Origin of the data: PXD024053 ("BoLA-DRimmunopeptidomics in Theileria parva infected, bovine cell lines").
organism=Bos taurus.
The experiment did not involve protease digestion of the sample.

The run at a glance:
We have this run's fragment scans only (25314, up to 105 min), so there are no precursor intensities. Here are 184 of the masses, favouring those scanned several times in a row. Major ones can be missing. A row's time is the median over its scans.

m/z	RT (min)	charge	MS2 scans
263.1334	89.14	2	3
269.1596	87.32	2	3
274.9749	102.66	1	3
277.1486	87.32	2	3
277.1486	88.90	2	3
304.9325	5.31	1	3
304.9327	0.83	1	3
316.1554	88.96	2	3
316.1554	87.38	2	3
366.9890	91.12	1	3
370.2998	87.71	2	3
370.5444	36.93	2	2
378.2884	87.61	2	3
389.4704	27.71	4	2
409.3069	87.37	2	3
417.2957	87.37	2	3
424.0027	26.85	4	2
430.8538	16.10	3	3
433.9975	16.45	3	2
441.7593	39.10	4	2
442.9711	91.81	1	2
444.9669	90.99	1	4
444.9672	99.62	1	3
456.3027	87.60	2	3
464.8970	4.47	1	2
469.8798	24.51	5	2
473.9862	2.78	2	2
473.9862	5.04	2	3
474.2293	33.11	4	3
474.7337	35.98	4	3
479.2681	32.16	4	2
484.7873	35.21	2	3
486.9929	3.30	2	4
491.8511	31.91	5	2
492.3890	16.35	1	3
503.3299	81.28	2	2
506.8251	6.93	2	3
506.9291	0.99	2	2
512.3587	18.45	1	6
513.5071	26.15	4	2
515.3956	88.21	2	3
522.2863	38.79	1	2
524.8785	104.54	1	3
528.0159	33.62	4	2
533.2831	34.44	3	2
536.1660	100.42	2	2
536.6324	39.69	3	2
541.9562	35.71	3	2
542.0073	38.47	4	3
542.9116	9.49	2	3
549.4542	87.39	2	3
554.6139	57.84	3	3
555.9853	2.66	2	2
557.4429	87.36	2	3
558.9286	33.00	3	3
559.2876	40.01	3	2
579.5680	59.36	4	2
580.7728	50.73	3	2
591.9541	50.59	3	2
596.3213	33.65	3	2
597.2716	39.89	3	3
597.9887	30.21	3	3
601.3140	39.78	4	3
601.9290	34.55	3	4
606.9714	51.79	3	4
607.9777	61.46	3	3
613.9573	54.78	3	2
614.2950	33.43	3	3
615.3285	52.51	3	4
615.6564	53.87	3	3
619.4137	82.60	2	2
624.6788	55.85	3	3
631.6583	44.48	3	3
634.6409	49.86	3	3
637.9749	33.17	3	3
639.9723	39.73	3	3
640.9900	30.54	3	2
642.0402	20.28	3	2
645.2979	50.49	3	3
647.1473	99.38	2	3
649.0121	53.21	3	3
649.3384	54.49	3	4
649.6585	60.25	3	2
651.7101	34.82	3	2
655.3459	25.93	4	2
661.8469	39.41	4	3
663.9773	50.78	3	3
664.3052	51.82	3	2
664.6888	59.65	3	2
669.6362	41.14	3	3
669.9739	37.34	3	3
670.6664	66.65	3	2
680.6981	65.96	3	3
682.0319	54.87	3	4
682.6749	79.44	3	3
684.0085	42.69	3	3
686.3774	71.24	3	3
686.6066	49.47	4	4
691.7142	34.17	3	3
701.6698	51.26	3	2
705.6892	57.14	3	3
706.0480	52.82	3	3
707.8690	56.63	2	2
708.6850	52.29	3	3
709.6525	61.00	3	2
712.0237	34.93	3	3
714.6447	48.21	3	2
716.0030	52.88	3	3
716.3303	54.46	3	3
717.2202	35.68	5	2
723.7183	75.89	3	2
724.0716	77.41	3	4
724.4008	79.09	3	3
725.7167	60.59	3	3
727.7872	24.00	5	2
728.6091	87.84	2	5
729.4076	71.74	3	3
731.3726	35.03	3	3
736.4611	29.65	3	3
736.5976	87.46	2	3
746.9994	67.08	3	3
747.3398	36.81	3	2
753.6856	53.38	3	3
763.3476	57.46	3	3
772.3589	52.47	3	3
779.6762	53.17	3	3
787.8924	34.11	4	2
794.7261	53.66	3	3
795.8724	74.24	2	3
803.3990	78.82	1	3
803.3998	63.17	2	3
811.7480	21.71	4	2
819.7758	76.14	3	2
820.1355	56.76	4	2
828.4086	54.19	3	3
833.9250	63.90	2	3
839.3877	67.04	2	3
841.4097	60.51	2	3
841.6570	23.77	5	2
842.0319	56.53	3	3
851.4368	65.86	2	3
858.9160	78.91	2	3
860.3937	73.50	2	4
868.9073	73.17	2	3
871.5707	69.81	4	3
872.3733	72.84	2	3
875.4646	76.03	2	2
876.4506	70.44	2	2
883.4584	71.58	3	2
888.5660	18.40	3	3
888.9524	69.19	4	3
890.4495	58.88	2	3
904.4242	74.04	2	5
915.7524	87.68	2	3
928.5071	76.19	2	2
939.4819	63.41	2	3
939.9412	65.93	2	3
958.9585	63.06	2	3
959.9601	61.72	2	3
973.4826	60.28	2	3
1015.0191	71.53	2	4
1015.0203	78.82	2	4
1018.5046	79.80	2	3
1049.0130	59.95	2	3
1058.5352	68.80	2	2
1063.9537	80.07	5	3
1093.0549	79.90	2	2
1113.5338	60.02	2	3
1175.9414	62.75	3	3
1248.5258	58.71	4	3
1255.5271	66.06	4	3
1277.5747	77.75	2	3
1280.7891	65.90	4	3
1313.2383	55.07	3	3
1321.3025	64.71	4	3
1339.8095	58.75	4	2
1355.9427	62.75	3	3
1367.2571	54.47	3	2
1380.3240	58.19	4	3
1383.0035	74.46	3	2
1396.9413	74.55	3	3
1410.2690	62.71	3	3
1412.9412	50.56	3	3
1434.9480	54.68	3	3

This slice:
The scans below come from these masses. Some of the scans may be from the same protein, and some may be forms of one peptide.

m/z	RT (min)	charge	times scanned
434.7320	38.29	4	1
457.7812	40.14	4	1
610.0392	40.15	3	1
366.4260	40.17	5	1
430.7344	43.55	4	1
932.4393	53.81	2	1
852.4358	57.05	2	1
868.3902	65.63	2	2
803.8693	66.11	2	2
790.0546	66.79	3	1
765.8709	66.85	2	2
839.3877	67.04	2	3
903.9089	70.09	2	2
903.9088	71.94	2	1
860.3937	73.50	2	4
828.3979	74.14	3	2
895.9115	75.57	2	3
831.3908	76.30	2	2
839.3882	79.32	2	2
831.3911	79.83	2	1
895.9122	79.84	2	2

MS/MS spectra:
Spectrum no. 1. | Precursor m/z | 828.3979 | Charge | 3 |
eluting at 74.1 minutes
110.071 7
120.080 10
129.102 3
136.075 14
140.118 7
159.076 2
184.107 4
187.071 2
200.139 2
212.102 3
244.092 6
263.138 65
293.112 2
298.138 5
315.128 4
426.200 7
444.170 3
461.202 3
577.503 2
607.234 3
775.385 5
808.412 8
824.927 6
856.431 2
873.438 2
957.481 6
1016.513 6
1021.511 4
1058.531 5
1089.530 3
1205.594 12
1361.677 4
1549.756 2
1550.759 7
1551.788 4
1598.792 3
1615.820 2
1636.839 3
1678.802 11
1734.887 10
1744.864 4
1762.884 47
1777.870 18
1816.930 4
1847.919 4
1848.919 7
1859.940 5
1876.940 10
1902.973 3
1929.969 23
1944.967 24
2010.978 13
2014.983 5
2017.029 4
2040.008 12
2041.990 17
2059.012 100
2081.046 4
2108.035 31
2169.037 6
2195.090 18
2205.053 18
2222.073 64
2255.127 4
Marked peaks:
ion	m/z
Imm-H	110.071
Imm-F	120.080
Imm-Y	136.075
a2	159.076
b2	187.071
b3	244.092
b4	315.128
b5	444.170
b6	607.234
y15^2	775.385
y8	856.431
y9	957.481
y10	1058.531
y11	1205.594
y13	1361.677
y15	1549.756
y16	1678.802
y17	1777.870
y18	1876.940
y19	2040.008
y20	2169.037
y21-H2O	2222.073
Best hit: DAGAEYVVESTGVFTTMEKAGAHL
Certainty: 0.99
Source protein: Glyceraldehyde-3-phosphate dehydrogenase (GAPDH, P10096)
Probable second peptide in the scan: NPPYDKGAFRIEINFPAEYPF/3 at m/z 829.08, with b2 212.102, y2 263.138, y3 426.200, b14 1615.820, b15 1762.884, b16 1859.940

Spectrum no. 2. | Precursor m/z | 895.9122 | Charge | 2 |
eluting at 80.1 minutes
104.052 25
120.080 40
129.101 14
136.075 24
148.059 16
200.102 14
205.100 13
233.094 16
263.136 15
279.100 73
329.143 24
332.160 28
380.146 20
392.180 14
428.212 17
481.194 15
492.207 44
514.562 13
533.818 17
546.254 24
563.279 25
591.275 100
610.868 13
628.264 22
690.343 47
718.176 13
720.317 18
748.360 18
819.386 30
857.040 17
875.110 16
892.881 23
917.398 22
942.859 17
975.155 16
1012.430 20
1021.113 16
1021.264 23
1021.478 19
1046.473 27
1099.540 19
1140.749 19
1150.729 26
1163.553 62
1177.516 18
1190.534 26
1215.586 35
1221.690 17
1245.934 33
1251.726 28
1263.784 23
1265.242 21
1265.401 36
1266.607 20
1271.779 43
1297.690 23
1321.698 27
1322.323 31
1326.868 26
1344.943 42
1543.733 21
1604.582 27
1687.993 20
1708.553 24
Marked peaks:
ion	m/z
Imm-M	104.052
Imm-F	120.080
Imm-Y	136.075
y1	148.059
b3	200.102
y2	279.100
b4	329.143
y3	380.146
internal-EYV	392.180
y4	481.194
b5	492.207
a6	563.279
b6	591.275
y5	628.264
b7	690.343
b8	819.386
b11-H2O	1046.473
b12	1163.553
Best hit: AGAEYVVESTGVFTTME
Certainty: 0.99
Source protein: Glyceraldehyde-3-phosphate dehydrogenase (GAPDH, P10096)

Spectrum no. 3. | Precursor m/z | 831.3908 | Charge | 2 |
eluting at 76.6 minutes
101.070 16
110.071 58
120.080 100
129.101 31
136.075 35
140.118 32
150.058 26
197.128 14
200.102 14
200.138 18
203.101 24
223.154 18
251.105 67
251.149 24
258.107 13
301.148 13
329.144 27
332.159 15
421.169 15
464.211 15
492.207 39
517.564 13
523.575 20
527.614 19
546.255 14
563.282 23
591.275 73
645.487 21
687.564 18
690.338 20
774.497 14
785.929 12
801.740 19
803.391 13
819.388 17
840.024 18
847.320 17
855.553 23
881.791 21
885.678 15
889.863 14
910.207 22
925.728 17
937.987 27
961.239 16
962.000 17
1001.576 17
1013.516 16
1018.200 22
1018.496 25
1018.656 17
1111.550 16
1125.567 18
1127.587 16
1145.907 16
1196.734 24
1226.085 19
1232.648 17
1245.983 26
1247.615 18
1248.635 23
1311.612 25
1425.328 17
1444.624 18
Against scan 2, the neutral mass is about 129.04 Da lighter. Recurring here: that scan's b3, b4, b5, b6, b7 and b8. Shifted by that mass: that scan's y2 to 150.058 (y1 here), y3 to 251.105 (y2 here).
Marked peaks:
ion	m/z
a2	101.070
Imm-F	120.080
Imm-Y	136.075
y1	150.058
b3	200.102
y2	251.105
internal-GAE	258.107
a4	301.148
b4	329.144
internal-GAEY	421.169
a5	464.211
b5	492.207
a6	563.282
b6	591.275
b7	690.338
b8	819.388
Best hit: AGAEYVVESTGVFTTM
Certainty: 0.99
Source protein: Glyceraldehyde-3-phosphate dehydrogenase (GAPDH, P10096)

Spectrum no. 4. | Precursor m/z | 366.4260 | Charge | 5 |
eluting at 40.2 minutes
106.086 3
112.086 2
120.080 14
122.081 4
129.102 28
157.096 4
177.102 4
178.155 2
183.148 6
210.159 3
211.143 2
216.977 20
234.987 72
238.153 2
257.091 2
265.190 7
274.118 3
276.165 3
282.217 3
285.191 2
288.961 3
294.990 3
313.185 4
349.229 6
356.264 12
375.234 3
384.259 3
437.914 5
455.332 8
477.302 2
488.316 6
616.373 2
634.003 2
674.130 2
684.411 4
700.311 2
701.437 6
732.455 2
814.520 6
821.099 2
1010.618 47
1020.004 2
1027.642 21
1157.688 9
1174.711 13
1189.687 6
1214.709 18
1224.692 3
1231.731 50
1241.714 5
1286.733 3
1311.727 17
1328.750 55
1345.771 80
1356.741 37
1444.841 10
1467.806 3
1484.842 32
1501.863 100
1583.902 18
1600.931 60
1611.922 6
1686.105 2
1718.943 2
Marked peaks:
ion	m/z
Imm-R-NH3	112.086
Imm-F	120.080
internal-VG-CO	129.102
internal-VG	157.096
b2-H2O	210.159
b2-NH3	211.143
y2	276.165
internal-KVG	285.191
a4	356.264
y3	375.234
b4	384.259
y8-NH3^2	477.302
y4	488.316
y11^2	616.373
y6-NH3	684.411
y6	701.437
y7	814.520
y9-NH3	1010.618
y9	1027.642
y10-NH3	1157.688
y10	1174.711
y11-NH3	1214.709
y11	1231.731
y12-NH3	1328.750
y12	1345.771
y13	1444.841
y14-NH3	1484.842
y14	1501.863
y15-NH3	1583.902
y15	1600.931
Best hit: VKVGVNGFGRIGRLVTR
Certainty: 0.99
Source protein: Glyceraldehyde-3-phosphate dehydrogenase (GAPDH, P10096)

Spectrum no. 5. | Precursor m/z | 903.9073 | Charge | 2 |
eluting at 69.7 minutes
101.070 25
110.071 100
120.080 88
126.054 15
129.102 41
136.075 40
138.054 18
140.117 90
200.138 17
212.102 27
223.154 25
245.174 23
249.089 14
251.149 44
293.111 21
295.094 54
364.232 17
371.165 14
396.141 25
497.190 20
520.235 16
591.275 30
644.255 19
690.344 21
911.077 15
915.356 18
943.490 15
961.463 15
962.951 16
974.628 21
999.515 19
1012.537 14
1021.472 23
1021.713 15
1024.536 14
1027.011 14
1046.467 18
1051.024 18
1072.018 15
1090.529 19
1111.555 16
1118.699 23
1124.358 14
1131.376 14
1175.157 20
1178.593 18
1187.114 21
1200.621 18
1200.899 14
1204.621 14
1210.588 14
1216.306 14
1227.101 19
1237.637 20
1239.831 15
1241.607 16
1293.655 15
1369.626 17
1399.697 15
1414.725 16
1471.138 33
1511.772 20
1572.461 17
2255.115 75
Against scan 2, this peptide measures about 15.99 Da heavier. Recurring here: scan 2's b6 and b7. Moved by the same mass: that scan's y2 to 295.094, y3 to 396.141, y4 to 497.190, y5 to 644.255.
Marked peaks:
ion	m/z
a2	101.070
Imm-F	120.080
Imm-Y	136.075
y2	295.094
y3	396.141
y4	497.190
b6	591.275
y5	644.255
b7	690.344
b11-H2O	1046.467
Best hit: AGAEYVVESTGVFTTM[Oxidation]E
Certainty: 0.90
Source protein: Glyceraldehyde-3-phosphate dehydrogenase (GAPDH, P10096)

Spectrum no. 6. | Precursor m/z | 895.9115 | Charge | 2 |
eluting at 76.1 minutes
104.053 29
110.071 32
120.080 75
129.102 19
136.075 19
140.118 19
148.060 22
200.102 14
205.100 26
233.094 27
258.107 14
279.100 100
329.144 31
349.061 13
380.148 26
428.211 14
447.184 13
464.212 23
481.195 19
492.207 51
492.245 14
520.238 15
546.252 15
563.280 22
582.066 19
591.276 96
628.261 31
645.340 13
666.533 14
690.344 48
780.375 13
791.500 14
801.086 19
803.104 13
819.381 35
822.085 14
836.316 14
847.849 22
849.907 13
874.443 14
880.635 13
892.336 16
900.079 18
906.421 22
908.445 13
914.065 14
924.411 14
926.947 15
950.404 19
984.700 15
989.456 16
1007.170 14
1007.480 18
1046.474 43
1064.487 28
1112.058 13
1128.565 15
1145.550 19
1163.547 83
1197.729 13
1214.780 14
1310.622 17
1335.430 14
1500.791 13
The same precursor as scan 2, but 4 min earlier. The peaks in common include scan 2's b7, b8, b12, y1, y2, y3, y4 and y5.
Marked peaks:
ion	m/z
Imm-M	104.053
Imm-F	120.080
Imm-Y	136.075
y1	148.060
b3	200.102
internal-TM-CO	205.100
internal-TM	233.094
internal-GAE	258.107
y2	279.100
b4	329.144
y3	380.148
a5	464.212
y4	481.195
b5	492.207
a6	563.280
b6	591.276
y5	628.261
b7	690.344
b8	819.381
b9	906.421
b10-H2O	989.456
b11-H2O	1046.474
b11	1064.487
b12-H2O	1145.550
b12	1163.547
b13	1310.622
Best hit: AGAEYVVESTGVFTTME
Certainty: 0.99
Source protein: Glyceraldehyde-3-phosphate dehydrogenase (GAPDH, P10096)

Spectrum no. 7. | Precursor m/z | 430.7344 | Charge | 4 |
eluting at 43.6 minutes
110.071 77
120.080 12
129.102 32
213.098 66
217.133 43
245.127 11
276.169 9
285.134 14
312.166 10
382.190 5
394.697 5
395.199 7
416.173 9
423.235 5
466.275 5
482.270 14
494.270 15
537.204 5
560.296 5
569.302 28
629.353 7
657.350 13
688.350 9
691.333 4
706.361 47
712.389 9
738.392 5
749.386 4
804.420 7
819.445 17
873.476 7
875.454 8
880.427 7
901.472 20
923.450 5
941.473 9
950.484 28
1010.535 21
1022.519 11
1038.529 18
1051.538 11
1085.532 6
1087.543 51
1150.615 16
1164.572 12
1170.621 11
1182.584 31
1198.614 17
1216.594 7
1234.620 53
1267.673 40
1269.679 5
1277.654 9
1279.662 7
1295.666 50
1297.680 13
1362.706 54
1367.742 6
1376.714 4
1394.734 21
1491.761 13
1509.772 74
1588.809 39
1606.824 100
Marked peaks:
ion	m/z
Imm-H	110.071
Imm-F	120.080
y2	213.098
internal-PF-CO	217.133
internal-PF	245.127
internal-FK	276.169
internal-FH	285.134
y3	312.166
internal-HML	382.190
internal-FHM	416.173
internal-FKF	423.235
y5	482.270
internal-FKFH	560.296
y6	569.302
internal-PFKFH	657.350
y7-H2O	688.350
y7	706.361
y8	819.445
a7	873.476
b7	901.472
y9	950.484
y10	1087.543
y11-H2O	1216.594
y11	1234.620
a11	1267.673
b11-H2O	1277.654
b11	1295.666
y12	1362.706
y13-H2O	1491.761
y13	1509.772
y14-H2O	1588.809
y14	1606.824
Best hit: IPFKFHMLHSGLVHG
Certainty: 0.99
Source protein: Histone-arginine methyltransferase CARM1 (CARM1, A0A3Q1MWG1)

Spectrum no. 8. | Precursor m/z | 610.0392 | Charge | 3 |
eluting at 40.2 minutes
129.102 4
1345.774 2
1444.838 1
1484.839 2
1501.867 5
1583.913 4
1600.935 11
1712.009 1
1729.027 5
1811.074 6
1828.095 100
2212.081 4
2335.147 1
Same neutral mass as scan 4, in a different charge state and at about the same time. Shared peaks include scan 4's y12, y13, y14 and y15.
Marked peaks:
ion	m/z
y12	1345.774
y13	1444.838
y14-NH3	1484.839
y14	1501.867
y15-NH3	1583.913
y15	1600.935
y16-NH3	1712.009
y16	1729.027
prec	1828.095
Best hit: VKVGVNGFGRIGRLVTR
Certainty: 0.90
Source protein: Glyceraldehyde-3-phosphate dehydrogenase (GAPDH, P10096)

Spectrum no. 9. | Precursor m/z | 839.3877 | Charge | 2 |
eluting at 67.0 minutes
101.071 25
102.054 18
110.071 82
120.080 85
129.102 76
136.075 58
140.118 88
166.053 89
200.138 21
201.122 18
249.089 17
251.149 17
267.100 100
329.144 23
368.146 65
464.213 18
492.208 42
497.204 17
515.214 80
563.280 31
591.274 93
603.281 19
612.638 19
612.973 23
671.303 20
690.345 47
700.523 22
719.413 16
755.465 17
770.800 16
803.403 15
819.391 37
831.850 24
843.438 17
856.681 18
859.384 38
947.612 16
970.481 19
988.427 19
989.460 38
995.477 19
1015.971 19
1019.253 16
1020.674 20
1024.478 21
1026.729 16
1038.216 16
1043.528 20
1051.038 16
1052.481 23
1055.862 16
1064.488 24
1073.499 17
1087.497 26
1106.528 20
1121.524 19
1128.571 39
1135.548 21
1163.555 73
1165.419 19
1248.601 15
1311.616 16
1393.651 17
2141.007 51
Against scan 3, this peptide measures about 15.99 Da heavier. Shared peaks include scan 3's b4, b5, b6, b7 and b8. Moved by the same mass: that scan's y1 to 166.053, y2 to 267.100.
Marked peaks:
ion	m/z
a2	101.071
Imm-E	102.054
Imm-F	120.080
Imm-Y	136.075
y1	166.053
y2-H2O	249.089
y2	267.100
b4	329.144
y3	368.146
a5	464.213
b5	492.208
y4-H2O	497.204
y4	515.214
a6	563.280
b6	591.274
y6	671.303
b7	690.345
b8	819.391
y8	859.384
y9	988.427
b10-H2O	989.460
b11	1064.488
y10	1087.497
b12	1163.555
b14-H2O	1393.651
Best hit: AGAEYVVESTGVFTTM[Oxidation]
Certainty: 0.99
Source protein: Glyceraldehyde-3-phosphate dehydrogenase (GAPDH, P10096)

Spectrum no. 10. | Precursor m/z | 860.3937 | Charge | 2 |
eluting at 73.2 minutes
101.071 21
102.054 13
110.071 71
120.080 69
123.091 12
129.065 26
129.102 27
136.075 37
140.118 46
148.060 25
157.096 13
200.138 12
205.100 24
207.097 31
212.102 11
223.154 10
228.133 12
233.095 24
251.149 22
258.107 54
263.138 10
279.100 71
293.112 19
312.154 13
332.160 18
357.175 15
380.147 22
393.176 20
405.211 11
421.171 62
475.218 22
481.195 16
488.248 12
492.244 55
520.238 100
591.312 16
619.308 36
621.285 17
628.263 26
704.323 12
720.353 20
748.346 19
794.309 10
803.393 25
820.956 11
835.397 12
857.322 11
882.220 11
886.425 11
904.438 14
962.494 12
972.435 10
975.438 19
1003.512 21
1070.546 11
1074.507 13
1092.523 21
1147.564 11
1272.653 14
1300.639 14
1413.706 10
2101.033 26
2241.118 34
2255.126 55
Against scan 6, this peptide measures about 71.04 Da lighter. The peaks in common include that scan's y1, y2, y3, y4 and y5. Shifted by that mass: that scan's b3 to 129.065 (b2 here), b4 to 258.107 (b3 here), b5 to 421.171 (b4 here), b6 to 520.238 (b5 here), b7 to 619.308 (b6 here).
Marked peaks:
ion	m/z
a2	101.071
Imm-E	102.054
Imm-F	120.080
b2	129.065
internal-GV-CO	129.102
Imm-Y	136.075
y1	148.060
internal-GV	157.096
internal-TM-CO	205.100
internal-TM	233.095
b3	258.107
internal-YV	263.138
y2	279.100
internal-EY	293.112
y3	380.147
a4	393.176
internal-TGVF	405.211
b4	421.171
y4	481.195
a5	492.244
b5	520.238
a6	591.312
b6	619.308
y5	628.263
a7	720.353
b7	748.346
y9	972.435
b10-H2O	975.438
b11-H2O	1074.507
b11	1092.523
Best hit: GAEYVVESTGVFTTME
Certainty: 0.99
Source protein: Glyceraldehyde-3-phosphate dehydrogenase (GAPDH, P10096)

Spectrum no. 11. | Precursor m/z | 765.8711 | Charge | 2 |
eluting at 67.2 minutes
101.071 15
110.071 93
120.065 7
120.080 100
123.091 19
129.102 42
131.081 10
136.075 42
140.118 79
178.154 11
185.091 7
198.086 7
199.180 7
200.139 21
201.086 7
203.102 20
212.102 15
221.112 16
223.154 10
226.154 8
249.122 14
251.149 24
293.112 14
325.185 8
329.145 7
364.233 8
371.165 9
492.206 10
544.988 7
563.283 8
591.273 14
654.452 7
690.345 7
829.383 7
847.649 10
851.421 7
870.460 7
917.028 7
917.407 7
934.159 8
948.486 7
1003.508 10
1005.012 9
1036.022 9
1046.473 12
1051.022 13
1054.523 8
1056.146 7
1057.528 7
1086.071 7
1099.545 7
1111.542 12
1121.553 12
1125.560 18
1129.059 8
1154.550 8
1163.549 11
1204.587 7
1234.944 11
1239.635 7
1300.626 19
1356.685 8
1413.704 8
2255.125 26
Against scan 3, the neutral mass is about 131.04 Da lighter. Shared peaks include scan 3's b4, b5, b6 and b7. Moved by the same mass: that scan's y2 to 120.065 (y1 here).
Marked peaks:
ion	m/z
a2	101.071
y1	120.065
Imm-F	120.080
Imm-Y	136.075
y2-H2O	203.102
y2	221.112
b4	329.145
b5	492.206
a6	563.283
b6	591.273
b7	690.345
b11-H2O	1046.473
b12	1163.549
Best hit: AGAEYVVESTGVFTT
Certainty: 0.99
Source protein: Glyceraldehyde-3-phosphate dehydrogenase (GAPDH, P10096)

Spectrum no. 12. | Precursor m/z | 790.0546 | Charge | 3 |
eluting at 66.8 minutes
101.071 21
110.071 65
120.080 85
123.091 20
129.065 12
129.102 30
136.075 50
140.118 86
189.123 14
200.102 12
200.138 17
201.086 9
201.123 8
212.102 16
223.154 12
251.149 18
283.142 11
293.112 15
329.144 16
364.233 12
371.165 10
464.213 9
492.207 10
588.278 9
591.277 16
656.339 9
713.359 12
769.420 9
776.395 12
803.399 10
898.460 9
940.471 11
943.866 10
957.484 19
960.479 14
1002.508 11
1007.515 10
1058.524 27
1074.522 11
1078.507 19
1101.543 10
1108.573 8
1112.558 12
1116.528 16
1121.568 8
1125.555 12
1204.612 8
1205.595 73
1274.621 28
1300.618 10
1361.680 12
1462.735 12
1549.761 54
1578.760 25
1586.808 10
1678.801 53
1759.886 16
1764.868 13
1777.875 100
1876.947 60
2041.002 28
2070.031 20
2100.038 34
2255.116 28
Relative to scan 1, the neutral mass is about 115.03 Da lighter. Recurring here: scan 1's y9, y10, y11, y13, y15, y16, y17 and y18. Shifted by that mass: that scan's b3 to 129.065 (b2 here), b4 to 200.102 (b3 here), b5 to 329.144 (b4 here), b6 to 492.207 (b5 here).
Marked peaks:
ion	m/z
a2	101.071
Imm-H	110.071
Imm-F	120.080
b2	129.065
Imm-Y	136.075
b3	200.102
internal-KA	200.138
internal-AE	201.086
y2-H2O	251.149
internal-EY	293.112
b4	329.144
a5	464.213
b5	492.207
b6	591.277
y9	957.484
y10	1058.524
y11	1205.595
y13	1361.680
y14	1462.735
y15	1549.761
y16	1678.801
y17	1777.875
y18	1876.947
Best hit: AGAEYVVESTGVFTTMEKAGAHL
Certainty: 0.99
Source protein: Glyceraldehyde-3-phosphate dehydrogenase (GAPDH, P10096)

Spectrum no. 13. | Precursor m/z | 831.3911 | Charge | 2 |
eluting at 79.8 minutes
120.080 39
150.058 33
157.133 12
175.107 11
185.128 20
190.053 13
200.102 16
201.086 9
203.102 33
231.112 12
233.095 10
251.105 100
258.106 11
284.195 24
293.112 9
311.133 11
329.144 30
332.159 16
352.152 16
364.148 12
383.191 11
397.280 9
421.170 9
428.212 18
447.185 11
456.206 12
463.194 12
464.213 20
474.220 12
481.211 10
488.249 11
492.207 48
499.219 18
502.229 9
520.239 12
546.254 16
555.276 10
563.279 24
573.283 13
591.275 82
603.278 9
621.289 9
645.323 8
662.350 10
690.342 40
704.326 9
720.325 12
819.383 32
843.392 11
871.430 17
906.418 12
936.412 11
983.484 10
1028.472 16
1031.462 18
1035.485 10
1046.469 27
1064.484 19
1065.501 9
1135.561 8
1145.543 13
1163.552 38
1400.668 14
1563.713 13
Same precursor as scan 3, but 3 min later. Shared peaks include scan 3's b3, b4, b5, b6, b7, b8, y1 and y2.
Marked peaks:
ion	m/z
Imm-F	120.080
y1	150.058
internal-TT-CO	175.107
b3	200.102
internal-AE	201.086
internal-TT	203.102
y2-H2O	233.095
y2	251.105
internal-GAE	258.106
internal-EY	293.112
b4-H2O	311.133
b4	329.144
y3	352.152
internal-AEY	364.148
internal-GAEY	421.170
a5	464.213
y4-H2O	481.211
b5	492.207
y4	499.219
a6	563.279
b6	591.275
a7	662.350
b7	690.342
b8	819.383
y8	843.392
b9	906.418
b11-H2O	1046.469
b11	1064.484
a12	1135.561
b12-H2O	1145.543
b12	1163.552
Best hit: AGAEYVVESTGVFTTM
Certainty: 0.99
Source protein: Glyceraldehyde-3-phosphate dehydrogenase (GAPDH, P10096)

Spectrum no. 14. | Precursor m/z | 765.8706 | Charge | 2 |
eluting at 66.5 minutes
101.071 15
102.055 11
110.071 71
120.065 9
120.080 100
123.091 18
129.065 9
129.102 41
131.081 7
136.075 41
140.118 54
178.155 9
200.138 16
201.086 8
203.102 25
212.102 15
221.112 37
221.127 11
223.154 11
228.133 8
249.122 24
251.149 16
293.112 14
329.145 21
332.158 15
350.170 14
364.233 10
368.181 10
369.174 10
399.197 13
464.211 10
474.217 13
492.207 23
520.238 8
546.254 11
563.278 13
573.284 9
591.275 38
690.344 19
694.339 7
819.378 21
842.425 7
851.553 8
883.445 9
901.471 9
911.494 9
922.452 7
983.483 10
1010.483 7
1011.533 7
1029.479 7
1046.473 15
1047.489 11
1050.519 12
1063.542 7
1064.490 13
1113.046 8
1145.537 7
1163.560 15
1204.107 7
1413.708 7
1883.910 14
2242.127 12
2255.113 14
Same precursor as scan 11. Recurring here: that scan's b4, b5, b6, b7, b12, y1 and y2.
Marked peaks:
ion	m/z
a2	101.071
y1-H2O	102.055
y1	120.065
Imm-F	120.080
b2	129.065
Imm-Y	136.075
internal-AE	201.086
y2-H2O	203.102
y2	221.112
internal-FT-CO	221.127
internal-FT	249.122
internal-EY	293.112
b4	329.145
y3-H2O	350.170
y3	368.181
a5	464.211
b5	492.207
a6	563.278
b6	591.275
b7	690.344
y7-H2O	694.339
b8	819.378
y9-H2O	922.452
b11-H2O	1046.473
b11	1064.490
b12-H2O	1145.537
b12	1163.560
Best hit: AGAEYVVESTGVFTT
Certainty: 0.99
Source protein: Glyceraldehyde-3-phosphate dehydrogenase (GAPDH, P10096)

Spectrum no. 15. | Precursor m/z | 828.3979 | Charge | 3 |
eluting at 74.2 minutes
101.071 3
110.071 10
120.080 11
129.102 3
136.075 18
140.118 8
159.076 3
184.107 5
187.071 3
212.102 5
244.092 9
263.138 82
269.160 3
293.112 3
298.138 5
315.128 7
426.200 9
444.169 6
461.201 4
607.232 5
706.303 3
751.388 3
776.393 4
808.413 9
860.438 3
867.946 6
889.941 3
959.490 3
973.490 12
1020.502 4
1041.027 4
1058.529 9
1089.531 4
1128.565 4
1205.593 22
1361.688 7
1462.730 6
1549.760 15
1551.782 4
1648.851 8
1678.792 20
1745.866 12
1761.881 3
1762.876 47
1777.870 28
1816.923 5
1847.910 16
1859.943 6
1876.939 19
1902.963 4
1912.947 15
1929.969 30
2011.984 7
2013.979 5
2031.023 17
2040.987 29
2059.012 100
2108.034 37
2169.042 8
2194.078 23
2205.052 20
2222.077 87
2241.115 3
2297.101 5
Same precursor as scan 1 and at about the same time. The peaks in common include that scan's y10, y11, y13, y15, y16, y17, y18 and y20.
Marked peaks:
ion	m/z
Imm-H	110.071
Imm-F	120.080
Imm-Y	136.075
a2	159.076
b2	187.071
b3	244.092
y2	269.160
b4	315.128
b5	444.169
b6	607.232
b7	706.303
y19^2	1020.502
y10	1058.529
y11	1205.593
y13	1361.688
y14	1462.730
y15	1549.760
y16	1678.792
y17	1777.870
y18	1876.939
y20	2169.042
y21-H2O	2222.077
y22	2297.101
Best hit: DAGAEYVVESTGVFTTMEKAGAHL
Certainty: 0.99
Source protein: Glyceraldehyde-3-phosphate dehydrogenase (GAPDH, P10096)

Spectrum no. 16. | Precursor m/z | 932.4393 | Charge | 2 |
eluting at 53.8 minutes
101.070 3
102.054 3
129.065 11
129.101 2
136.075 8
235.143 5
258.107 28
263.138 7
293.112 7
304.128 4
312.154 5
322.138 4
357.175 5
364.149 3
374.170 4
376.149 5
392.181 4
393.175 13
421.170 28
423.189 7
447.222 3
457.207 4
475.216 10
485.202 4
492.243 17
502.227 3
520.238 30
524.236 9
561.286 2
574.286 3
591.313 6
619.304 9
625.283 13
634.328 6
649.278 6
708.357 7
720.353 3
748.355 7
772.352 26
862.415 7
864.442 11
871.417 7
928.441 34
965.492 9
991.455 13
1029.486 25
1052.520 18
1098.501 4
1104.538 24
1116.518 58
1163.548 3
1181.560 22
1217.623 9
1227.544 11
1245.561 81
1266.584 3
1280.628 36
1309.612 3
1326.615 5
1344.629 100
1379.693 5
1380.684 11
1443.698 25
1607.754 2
Relative to scan 10, this peptide measures about 144.09 Da heavier. Shared peaks include scan 10's b2, b3, b4, b5, b6 and b7. Shifted by that mass: that scan's y2 to 423.189 (y3 here), y3 to 524.236 (y4 here), y4 to 625.283 (y5 here), y5 to 772.352 (y6 here), y9 to 1116.518 (y10 here).
Marked peaks:
ion	m/z
a2	101.070
Imm-E	102.054
b2	129.065
y1-H2O	129.101
Imm-Y	136.075
internal-YV-CO	235.143
b3	258.107
internal-YV	263.138
internal-EY	293.112
internal-AEY	364.149
internal-EYV-H2O	374.170
internal-EYV	392.181
a4	393.175
b4	421.170
y3	423.189
a5	492.243
b5-H2O	502.227
b5	520.238
y4	524.236
y5-CH4SO	561.286
a6	591.313
b6	619.304
y5	625.283
y6-CH4SO	708.357
a7	720.353
b7	748.355
y6	772.352
y8-CH4SO	864.442
y7	871.417
y8	928.441
y9-CH4SO	965.492
y9	1029.486
y10-CH4SO	1052.520
y10-H2O	1098.501
y10	1116.518
y11-CH4SO	1181.560
y11-H2O	1227.544
y11	1245.561
y12-CH4SO	1280.628
y12-H2O	1326.615
y12	1344.629
y13-CH4SO	1379.693
y13	1443.698
Best hit: GAEYVVESTGVFTTM[Oxidation]EK
Certainty: 0.99
Source protein: Glyceraldehyde-3-phosphate dehydrogenase (GAPDH, P10096)

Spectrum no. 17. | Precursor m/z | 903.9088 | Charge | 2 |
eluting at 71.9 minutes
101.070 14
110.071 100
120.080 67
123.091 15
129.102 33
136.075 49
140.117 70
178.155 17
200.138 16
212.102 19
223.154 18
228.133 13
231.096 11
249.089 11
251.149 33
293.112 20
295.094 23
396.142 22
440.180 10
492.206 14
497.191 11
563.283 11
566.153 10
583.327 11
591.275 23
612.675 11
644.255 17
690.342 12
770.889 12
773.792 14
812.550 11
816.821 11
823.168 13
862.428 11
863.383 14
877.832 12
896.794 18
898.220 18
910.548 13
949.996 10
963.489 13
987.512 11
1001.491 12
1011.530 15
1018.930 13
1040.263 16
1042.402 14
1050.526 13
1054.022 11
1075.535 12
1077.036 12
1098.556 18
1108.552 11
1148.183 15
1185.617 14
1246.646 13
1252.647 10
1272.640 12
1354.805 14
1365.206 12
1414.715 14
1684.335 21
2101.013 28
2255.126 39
The same precursor as scan 5, but 2 min later. Recurring here: scan 5's b6, b7, y2, y3, y4 and y5.
Marked peaks:
ion	m/z
a2	101.070
Imm-F	120.080
Imm-Y	136.075
y2-CH4SO	231.096
y2	295.094
y3	396.142
b5	492.206
y4	497.191
a6	563.283
b6	591.275
y5	644.255
b7	690.342
Best hit: AGAEYVVESTGVFTTM[Oxidation]E
Certainty: 0.90
Source protein: Glyceraldehyde-3-phosphate dehydrogenase (GAPDH, P10096)

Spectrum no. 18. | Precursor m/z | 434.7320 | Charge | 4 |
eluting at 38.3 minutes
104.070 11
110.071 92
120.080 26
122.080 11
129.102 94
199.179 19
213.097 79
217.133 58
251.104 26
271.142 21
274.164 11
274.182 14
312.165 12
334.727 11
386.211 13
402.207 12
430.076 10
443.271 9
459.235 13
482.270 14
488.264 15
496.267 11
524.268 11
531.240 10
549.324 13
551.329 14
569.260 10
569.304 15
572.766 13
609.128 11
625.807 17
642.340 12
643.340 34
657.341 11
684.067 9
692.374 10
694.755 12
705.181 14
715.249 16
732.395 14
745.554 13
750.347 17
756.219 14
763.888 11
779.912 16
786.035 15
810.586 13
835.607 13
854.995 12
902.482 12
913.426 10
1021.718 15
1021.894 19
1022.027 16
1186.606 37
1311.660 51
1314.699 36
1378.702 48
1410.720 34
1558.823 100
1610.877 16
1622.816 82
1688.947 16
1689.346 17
Compared with scan 7, the neutral mass is about 15.99 Da heavier. Shared peaks include that scan's y2, y3, y5 and y6. Shifted by that mass: scan 7's b11 to 1311.660, y12 to 1378.702, y14 to 1622.816.
Marked peaks:
ion	m/z
Imm-H	110.071
Imm-F	120.080
y2	213.097
y3	312.165
b7^2	459.235
y5	482.270
y6	569.304
y11^2	625.807
y9-CH4SO	902.482
y11-CH4SO	1186.606
b11	1311.660
y12-CH4SO	1314.699
y12	1378.702
y14-CH4SO	1558.823
y14	1622.816
Best hit: IPFKFHM[Oxidation]LHSGLVHG
Certainty: 0.99
Source protein: Histone-arginine methyltransferase CARM1 (CARM1, A0A3Q1MWG1)

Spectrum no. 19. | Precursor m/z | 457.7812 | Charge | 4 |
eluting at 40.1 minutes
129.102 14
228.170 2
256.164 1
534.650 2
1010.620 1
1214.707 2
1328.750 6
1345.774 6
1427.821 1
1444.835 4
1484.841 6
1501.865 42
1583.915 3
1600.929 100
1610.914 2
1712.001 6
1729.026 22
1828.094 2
The same neutral mass as scan 8, at another charge and at about the same time. Shared peaks include scan 8's y12, y13, y14, y15 and y16.
Marked peaks:
ion	m/z
b2	228.170
internal-VGV	256.164
y9-NH3	1010.620
y11-NH3	1214.707
y12-NH3	1328.750
y12	1345.774
y13-NH3	1427.821
y13	1444.835
y14-NH3	1484.841
y14	1501.865
y15-NH3	1583.915
y15	1600.929
y16-NH3	1712.001
y16	1729.026
prec	1828.094
Best hit: VKVGVNGFGRIGRLVTR
Certainty: 0.90
Source protein: Glyceraldehyde-3-phosphate dehydrogenase (GAPDH, P10096)

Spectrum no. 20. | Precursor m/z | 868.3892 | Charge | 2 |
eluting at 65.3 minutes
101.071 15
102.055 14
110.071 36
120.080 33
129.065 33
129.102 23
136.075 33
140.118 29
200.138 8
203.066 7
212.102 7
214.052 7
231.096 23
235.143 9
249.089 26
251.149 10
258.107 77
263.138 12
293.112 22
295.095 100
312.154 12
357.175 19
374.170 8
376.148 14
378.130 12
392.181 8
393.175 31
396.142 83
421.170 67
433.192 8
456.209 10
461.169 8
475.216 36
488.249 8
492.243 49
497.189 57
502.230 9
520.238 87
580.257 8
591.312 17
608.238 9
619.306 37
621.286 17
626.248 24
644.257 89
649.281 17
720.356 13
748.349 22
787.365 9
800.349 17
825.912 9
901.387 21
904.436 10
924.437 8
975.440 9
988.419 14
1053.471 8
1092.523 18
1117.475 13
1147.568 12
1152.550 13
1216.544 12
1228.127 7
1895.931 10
Against scan 10, the neutral mass is about 15.99 Da heavier. Shared peaks include scan 10's b2, b3, b4, b5, b6, b7 and b11. Shifted by that mass: scan 10's y2 to 295.095, y3 to 396.142, y4 to 497.189, y5 to 644.257, y9 to 988.419.
Marked peaks:
ion	m/z
a2	101.071
Imm-E	102.055
Imm-F	120.080
b2	129.065
Imm-Y	136.075
y2-CH4SO	231.096
internal-YV-CO	235.143
internal-TM[Oxidation]	249.089
b3	258.107
internal-YV	263.138
internal-EY	293.112
y2	295.095
internal-EYV-H2O	374.170
y3-H2O	378.130
internal-EYV	392.181
a4	393.175
y3	396.142
b4	421.170
y4-CH4SO	433.192
a5	492.243
y4	497.189
b5-H2O	502.230
b5	520.238
y5-CH4SO	580.257
a6	591.312
b6	619.306
y5-H2O	626.248
y5	644.257
a7	720.356
b7	748.349
y7	800.349
y8	901.387
b10-H2O	975.440
y9	988.419
y10-CH4SO	1053.471
b11	1092.523
y10	1117.475
y11	1216.544
Best hit: GAEYVVESTGVFTTM[Oxidation]E
Certainty: 0.99
Source protein: Glyceraldehyde-3-phosphate dehydrogenase (GAPDH, P10096)

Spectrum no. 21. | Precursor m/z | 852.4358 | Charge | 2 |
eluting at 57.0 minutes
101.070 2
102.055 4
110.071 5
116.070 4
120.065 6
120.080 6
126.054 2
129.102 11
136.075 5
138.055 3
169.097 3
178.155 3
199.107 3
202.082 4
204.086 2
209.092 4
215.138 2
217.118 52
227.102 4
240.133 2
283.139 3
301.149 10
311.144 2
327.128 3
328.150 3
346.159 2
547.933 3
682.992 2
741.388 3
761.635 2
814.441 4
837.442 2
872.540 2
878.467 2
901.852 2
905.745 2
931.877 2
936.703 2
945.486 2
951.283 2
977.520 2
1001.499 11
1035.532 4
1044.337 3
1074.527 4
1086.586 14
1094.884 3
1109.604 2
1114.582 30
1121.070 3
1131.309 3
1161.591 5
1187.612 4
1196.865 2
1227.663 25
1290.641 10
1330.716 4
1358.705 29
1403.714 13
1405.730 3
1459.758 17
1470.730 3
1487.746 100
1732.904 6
Marked peaks:
ion	m/z
y1-H2O	102.055
y1	120.065
y2-H2O	199.107
b2	202.082
internal-EP-H2O	209.092
y2	217.118
internal-EP	227.102
b3-H2O	283.139
b3	301.149
y3-H2O	328.150
y3	346.159
b9	1001.499
a10	1086.586
b10	1114.582
y10	1161.591
b11	1227.663
y11	1290.641
a12	1330.716
b12	1358.705
y12	1403.714
a13	1459.758
b13-NH3	1470.730
b13	1487.746
Best hit: NSVIETSRNILMEPT
Certainty: 0.99
Source protein: Major facilitator superfamily domain containing 4B (MFSD4B, F1MPC8)

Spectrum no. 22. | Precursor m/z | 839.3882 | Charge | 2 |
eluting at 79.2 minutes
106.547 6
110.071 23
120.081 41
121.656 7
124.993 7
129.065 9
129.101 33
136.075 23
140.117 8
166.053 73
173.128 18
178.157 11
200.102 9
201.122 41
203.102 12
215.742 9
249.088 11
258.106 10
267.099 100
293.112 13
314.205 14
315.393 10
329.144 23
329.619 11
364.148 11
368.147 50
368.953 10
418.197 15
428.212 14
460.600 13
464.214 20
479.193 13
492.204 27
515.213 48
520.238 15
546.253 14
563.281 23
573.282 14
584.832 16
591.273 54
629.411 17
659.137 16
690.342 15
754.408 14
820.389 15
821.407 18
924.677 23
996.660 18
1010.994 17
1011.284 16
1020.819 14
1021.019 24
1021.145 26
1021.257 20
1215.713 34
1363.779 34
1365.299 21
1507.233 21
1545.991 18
The same precursor as scan 9, but 12 min later. Recurring here: that scan's b4, b5, b6, b7, y1, y2, y3 and y4.
Marked peaks:
ion	m/z
Imm-F	120.081
b2	129.065
Imm-Y	136.075
y1	166.053
b3	200.102
y2-CH4SO	203.102
y2-H2O	249.088
internal-GAE	258.106
y2	267.099
b4	329.144
internal-AEY	364.148
y3	368.147
a5	464.214
b5	492.204
y4	515.213
a6	563.281
b6	591.273
b7	690.342
Best hit: AGAEYVVESTGVFTTM[Oxidation]
Certainty: 0.99
Source protein: Glyceraldehyde-3-phosphate dehydrogenase (GAPDH, P10096)

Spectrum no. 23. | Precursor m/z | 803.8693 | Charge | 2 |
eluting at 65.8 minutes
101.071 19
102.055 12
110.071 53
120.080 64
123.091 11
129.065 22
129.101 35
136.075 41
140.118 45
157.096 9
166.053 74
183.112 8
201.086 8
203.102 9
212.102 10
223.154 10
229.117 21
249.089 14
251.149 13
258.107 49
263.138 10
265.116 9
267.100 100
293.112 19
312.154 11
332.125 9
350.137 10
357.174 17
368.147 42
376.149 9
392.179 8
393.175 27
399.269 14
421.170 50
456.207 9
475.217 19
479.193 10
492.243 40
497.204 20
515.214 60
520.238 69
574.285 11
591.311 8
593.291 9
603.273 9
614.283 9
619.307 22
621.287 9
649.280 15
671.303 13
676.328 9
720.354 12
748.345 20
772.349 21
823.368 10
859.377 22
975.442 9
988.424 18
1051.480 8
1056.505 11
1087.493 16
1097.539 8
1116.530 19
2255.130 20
Compared with scan 9, the neutral mass is about 71.04 Da lighter. Recurring here: scan 9's y1, y2, y3, y4, y6, y8, y9 and y10. Shifted by that mass: that scan's b4 to 258.107 (b3 here), b5 to 421.170 (b4 here), b6 to 520.238 (b5 here), b7 to 619.307 (b6 here), b8 to 748.345 (b7 here).
Marked peaks:
ion	m/z
a2	101.071
Imm-E	102.055
Imm-F	120.080
b2	129.065
internal-GV-CO	129.101
Imm-Y	136.075
internal-GV	157.096
y1	166.053
internal-AE	201.086
y2-CH4SO	203.102
internal-VE	229.117
y2-H2O	249.089
b3	258.107
internal-YV	263.138
internal-EY-CO	265.116
y2	267.100
internal-EY	293.112
y3-H2O	350.137
y3	368.147
internal-EYV	392.179
a4	393.175
b4	421.170
a5	492.243
y4-H2O	497.204
y4	515.214
b5	520.238
a6	591.311
y5	614.283
b6	619.307
y6	671.303
a7	720.354
b7	748.345
y7	772.349
y8	859.377
b10-H2O	975.442
y9	988.424
y10	1087.493
Best hit: GAEYVVESTGVFTTM[Oxidation]
Certainty: 0.99
Source protein: Glyceraldehyde-3-phosphate dehydrogenase (GAPDH, P10096)

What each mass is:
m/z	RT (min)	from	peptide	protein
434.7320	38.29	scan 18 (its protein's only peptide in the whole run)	IPFKFHM[Oxidation]LHSGLVHG	CARM1 (rests on one peptide)
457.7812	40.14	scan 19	VKVGVNGFGRIGRLVTR	GAPDH
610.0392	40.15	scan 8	VKVGVNGFGRIGRLVTR	GAPDH
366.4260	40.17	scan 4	VKVGVNGFGRIGRLVTR	GAPDH
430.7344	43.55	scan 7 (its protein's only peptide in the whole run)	IPFKFHMLHSGLVHG	CARM1 (rests on one peptide)
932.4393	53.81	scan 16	GAEYVVESTGVFTTM[Oxidation]EK	GAPDH
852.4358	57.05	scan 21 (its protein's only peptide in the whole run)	NSVIETSRNILMEPT	MFSD4B (rests on one peptide)
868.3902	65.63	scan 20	GAEYVVESTGVFTTM[Oxidation]E	GAPDH
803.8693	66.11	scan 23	GAEYVVESTGVFTTM[Oxidation]	GAPDH
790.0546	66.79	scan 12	AGAEYVVESTGVFTTMEKAGAHL	GAPDH
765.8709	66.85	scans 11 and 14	AGAEYVVESTGVFTT	GAPDH
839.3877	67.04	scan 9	AGAEYVVESTGVFTTM[Oxidation]	GAPDH
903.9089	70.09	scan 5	AGAEYVVESTGVFTTM[Oxidation]E	GAPDH
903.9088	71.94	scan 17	AGAEYVVESTGVFTTM[Oxidation]E	GAPDH
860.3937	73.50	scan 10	GAEYVVESTGVFTTME	GAPDH
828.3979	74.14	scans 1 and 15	DAGAEYVVESTGVFTTMEKAGAHL	GAPDH
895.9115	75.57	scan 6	AGAEYVVESTGVFTTME	GAPDH
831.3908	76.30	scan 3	AGAEYVVESTGVFTTM	GAPDH
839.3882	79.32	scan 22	AGAEYVVESTGVFTTM[Oxidation]	GAPDH
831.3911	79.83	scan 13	AGAEYVVESTGVFTTM	GAPDH
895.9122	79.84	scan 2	AGAEYVVESTGVFTTME	GAPDH

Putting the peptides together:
- Scans 1, 2, 3, 4, 5, 6, 8, 9, 10, 11, 12, 13, 14, 15, 16, 17, 19, 20, 22 and 23: 9 peptides of Glyceraldehyde-3-phosphate dehydrogenase (GAPDH, P10096). These scans cover residues 2-18 and 87-110 of its 333 residues.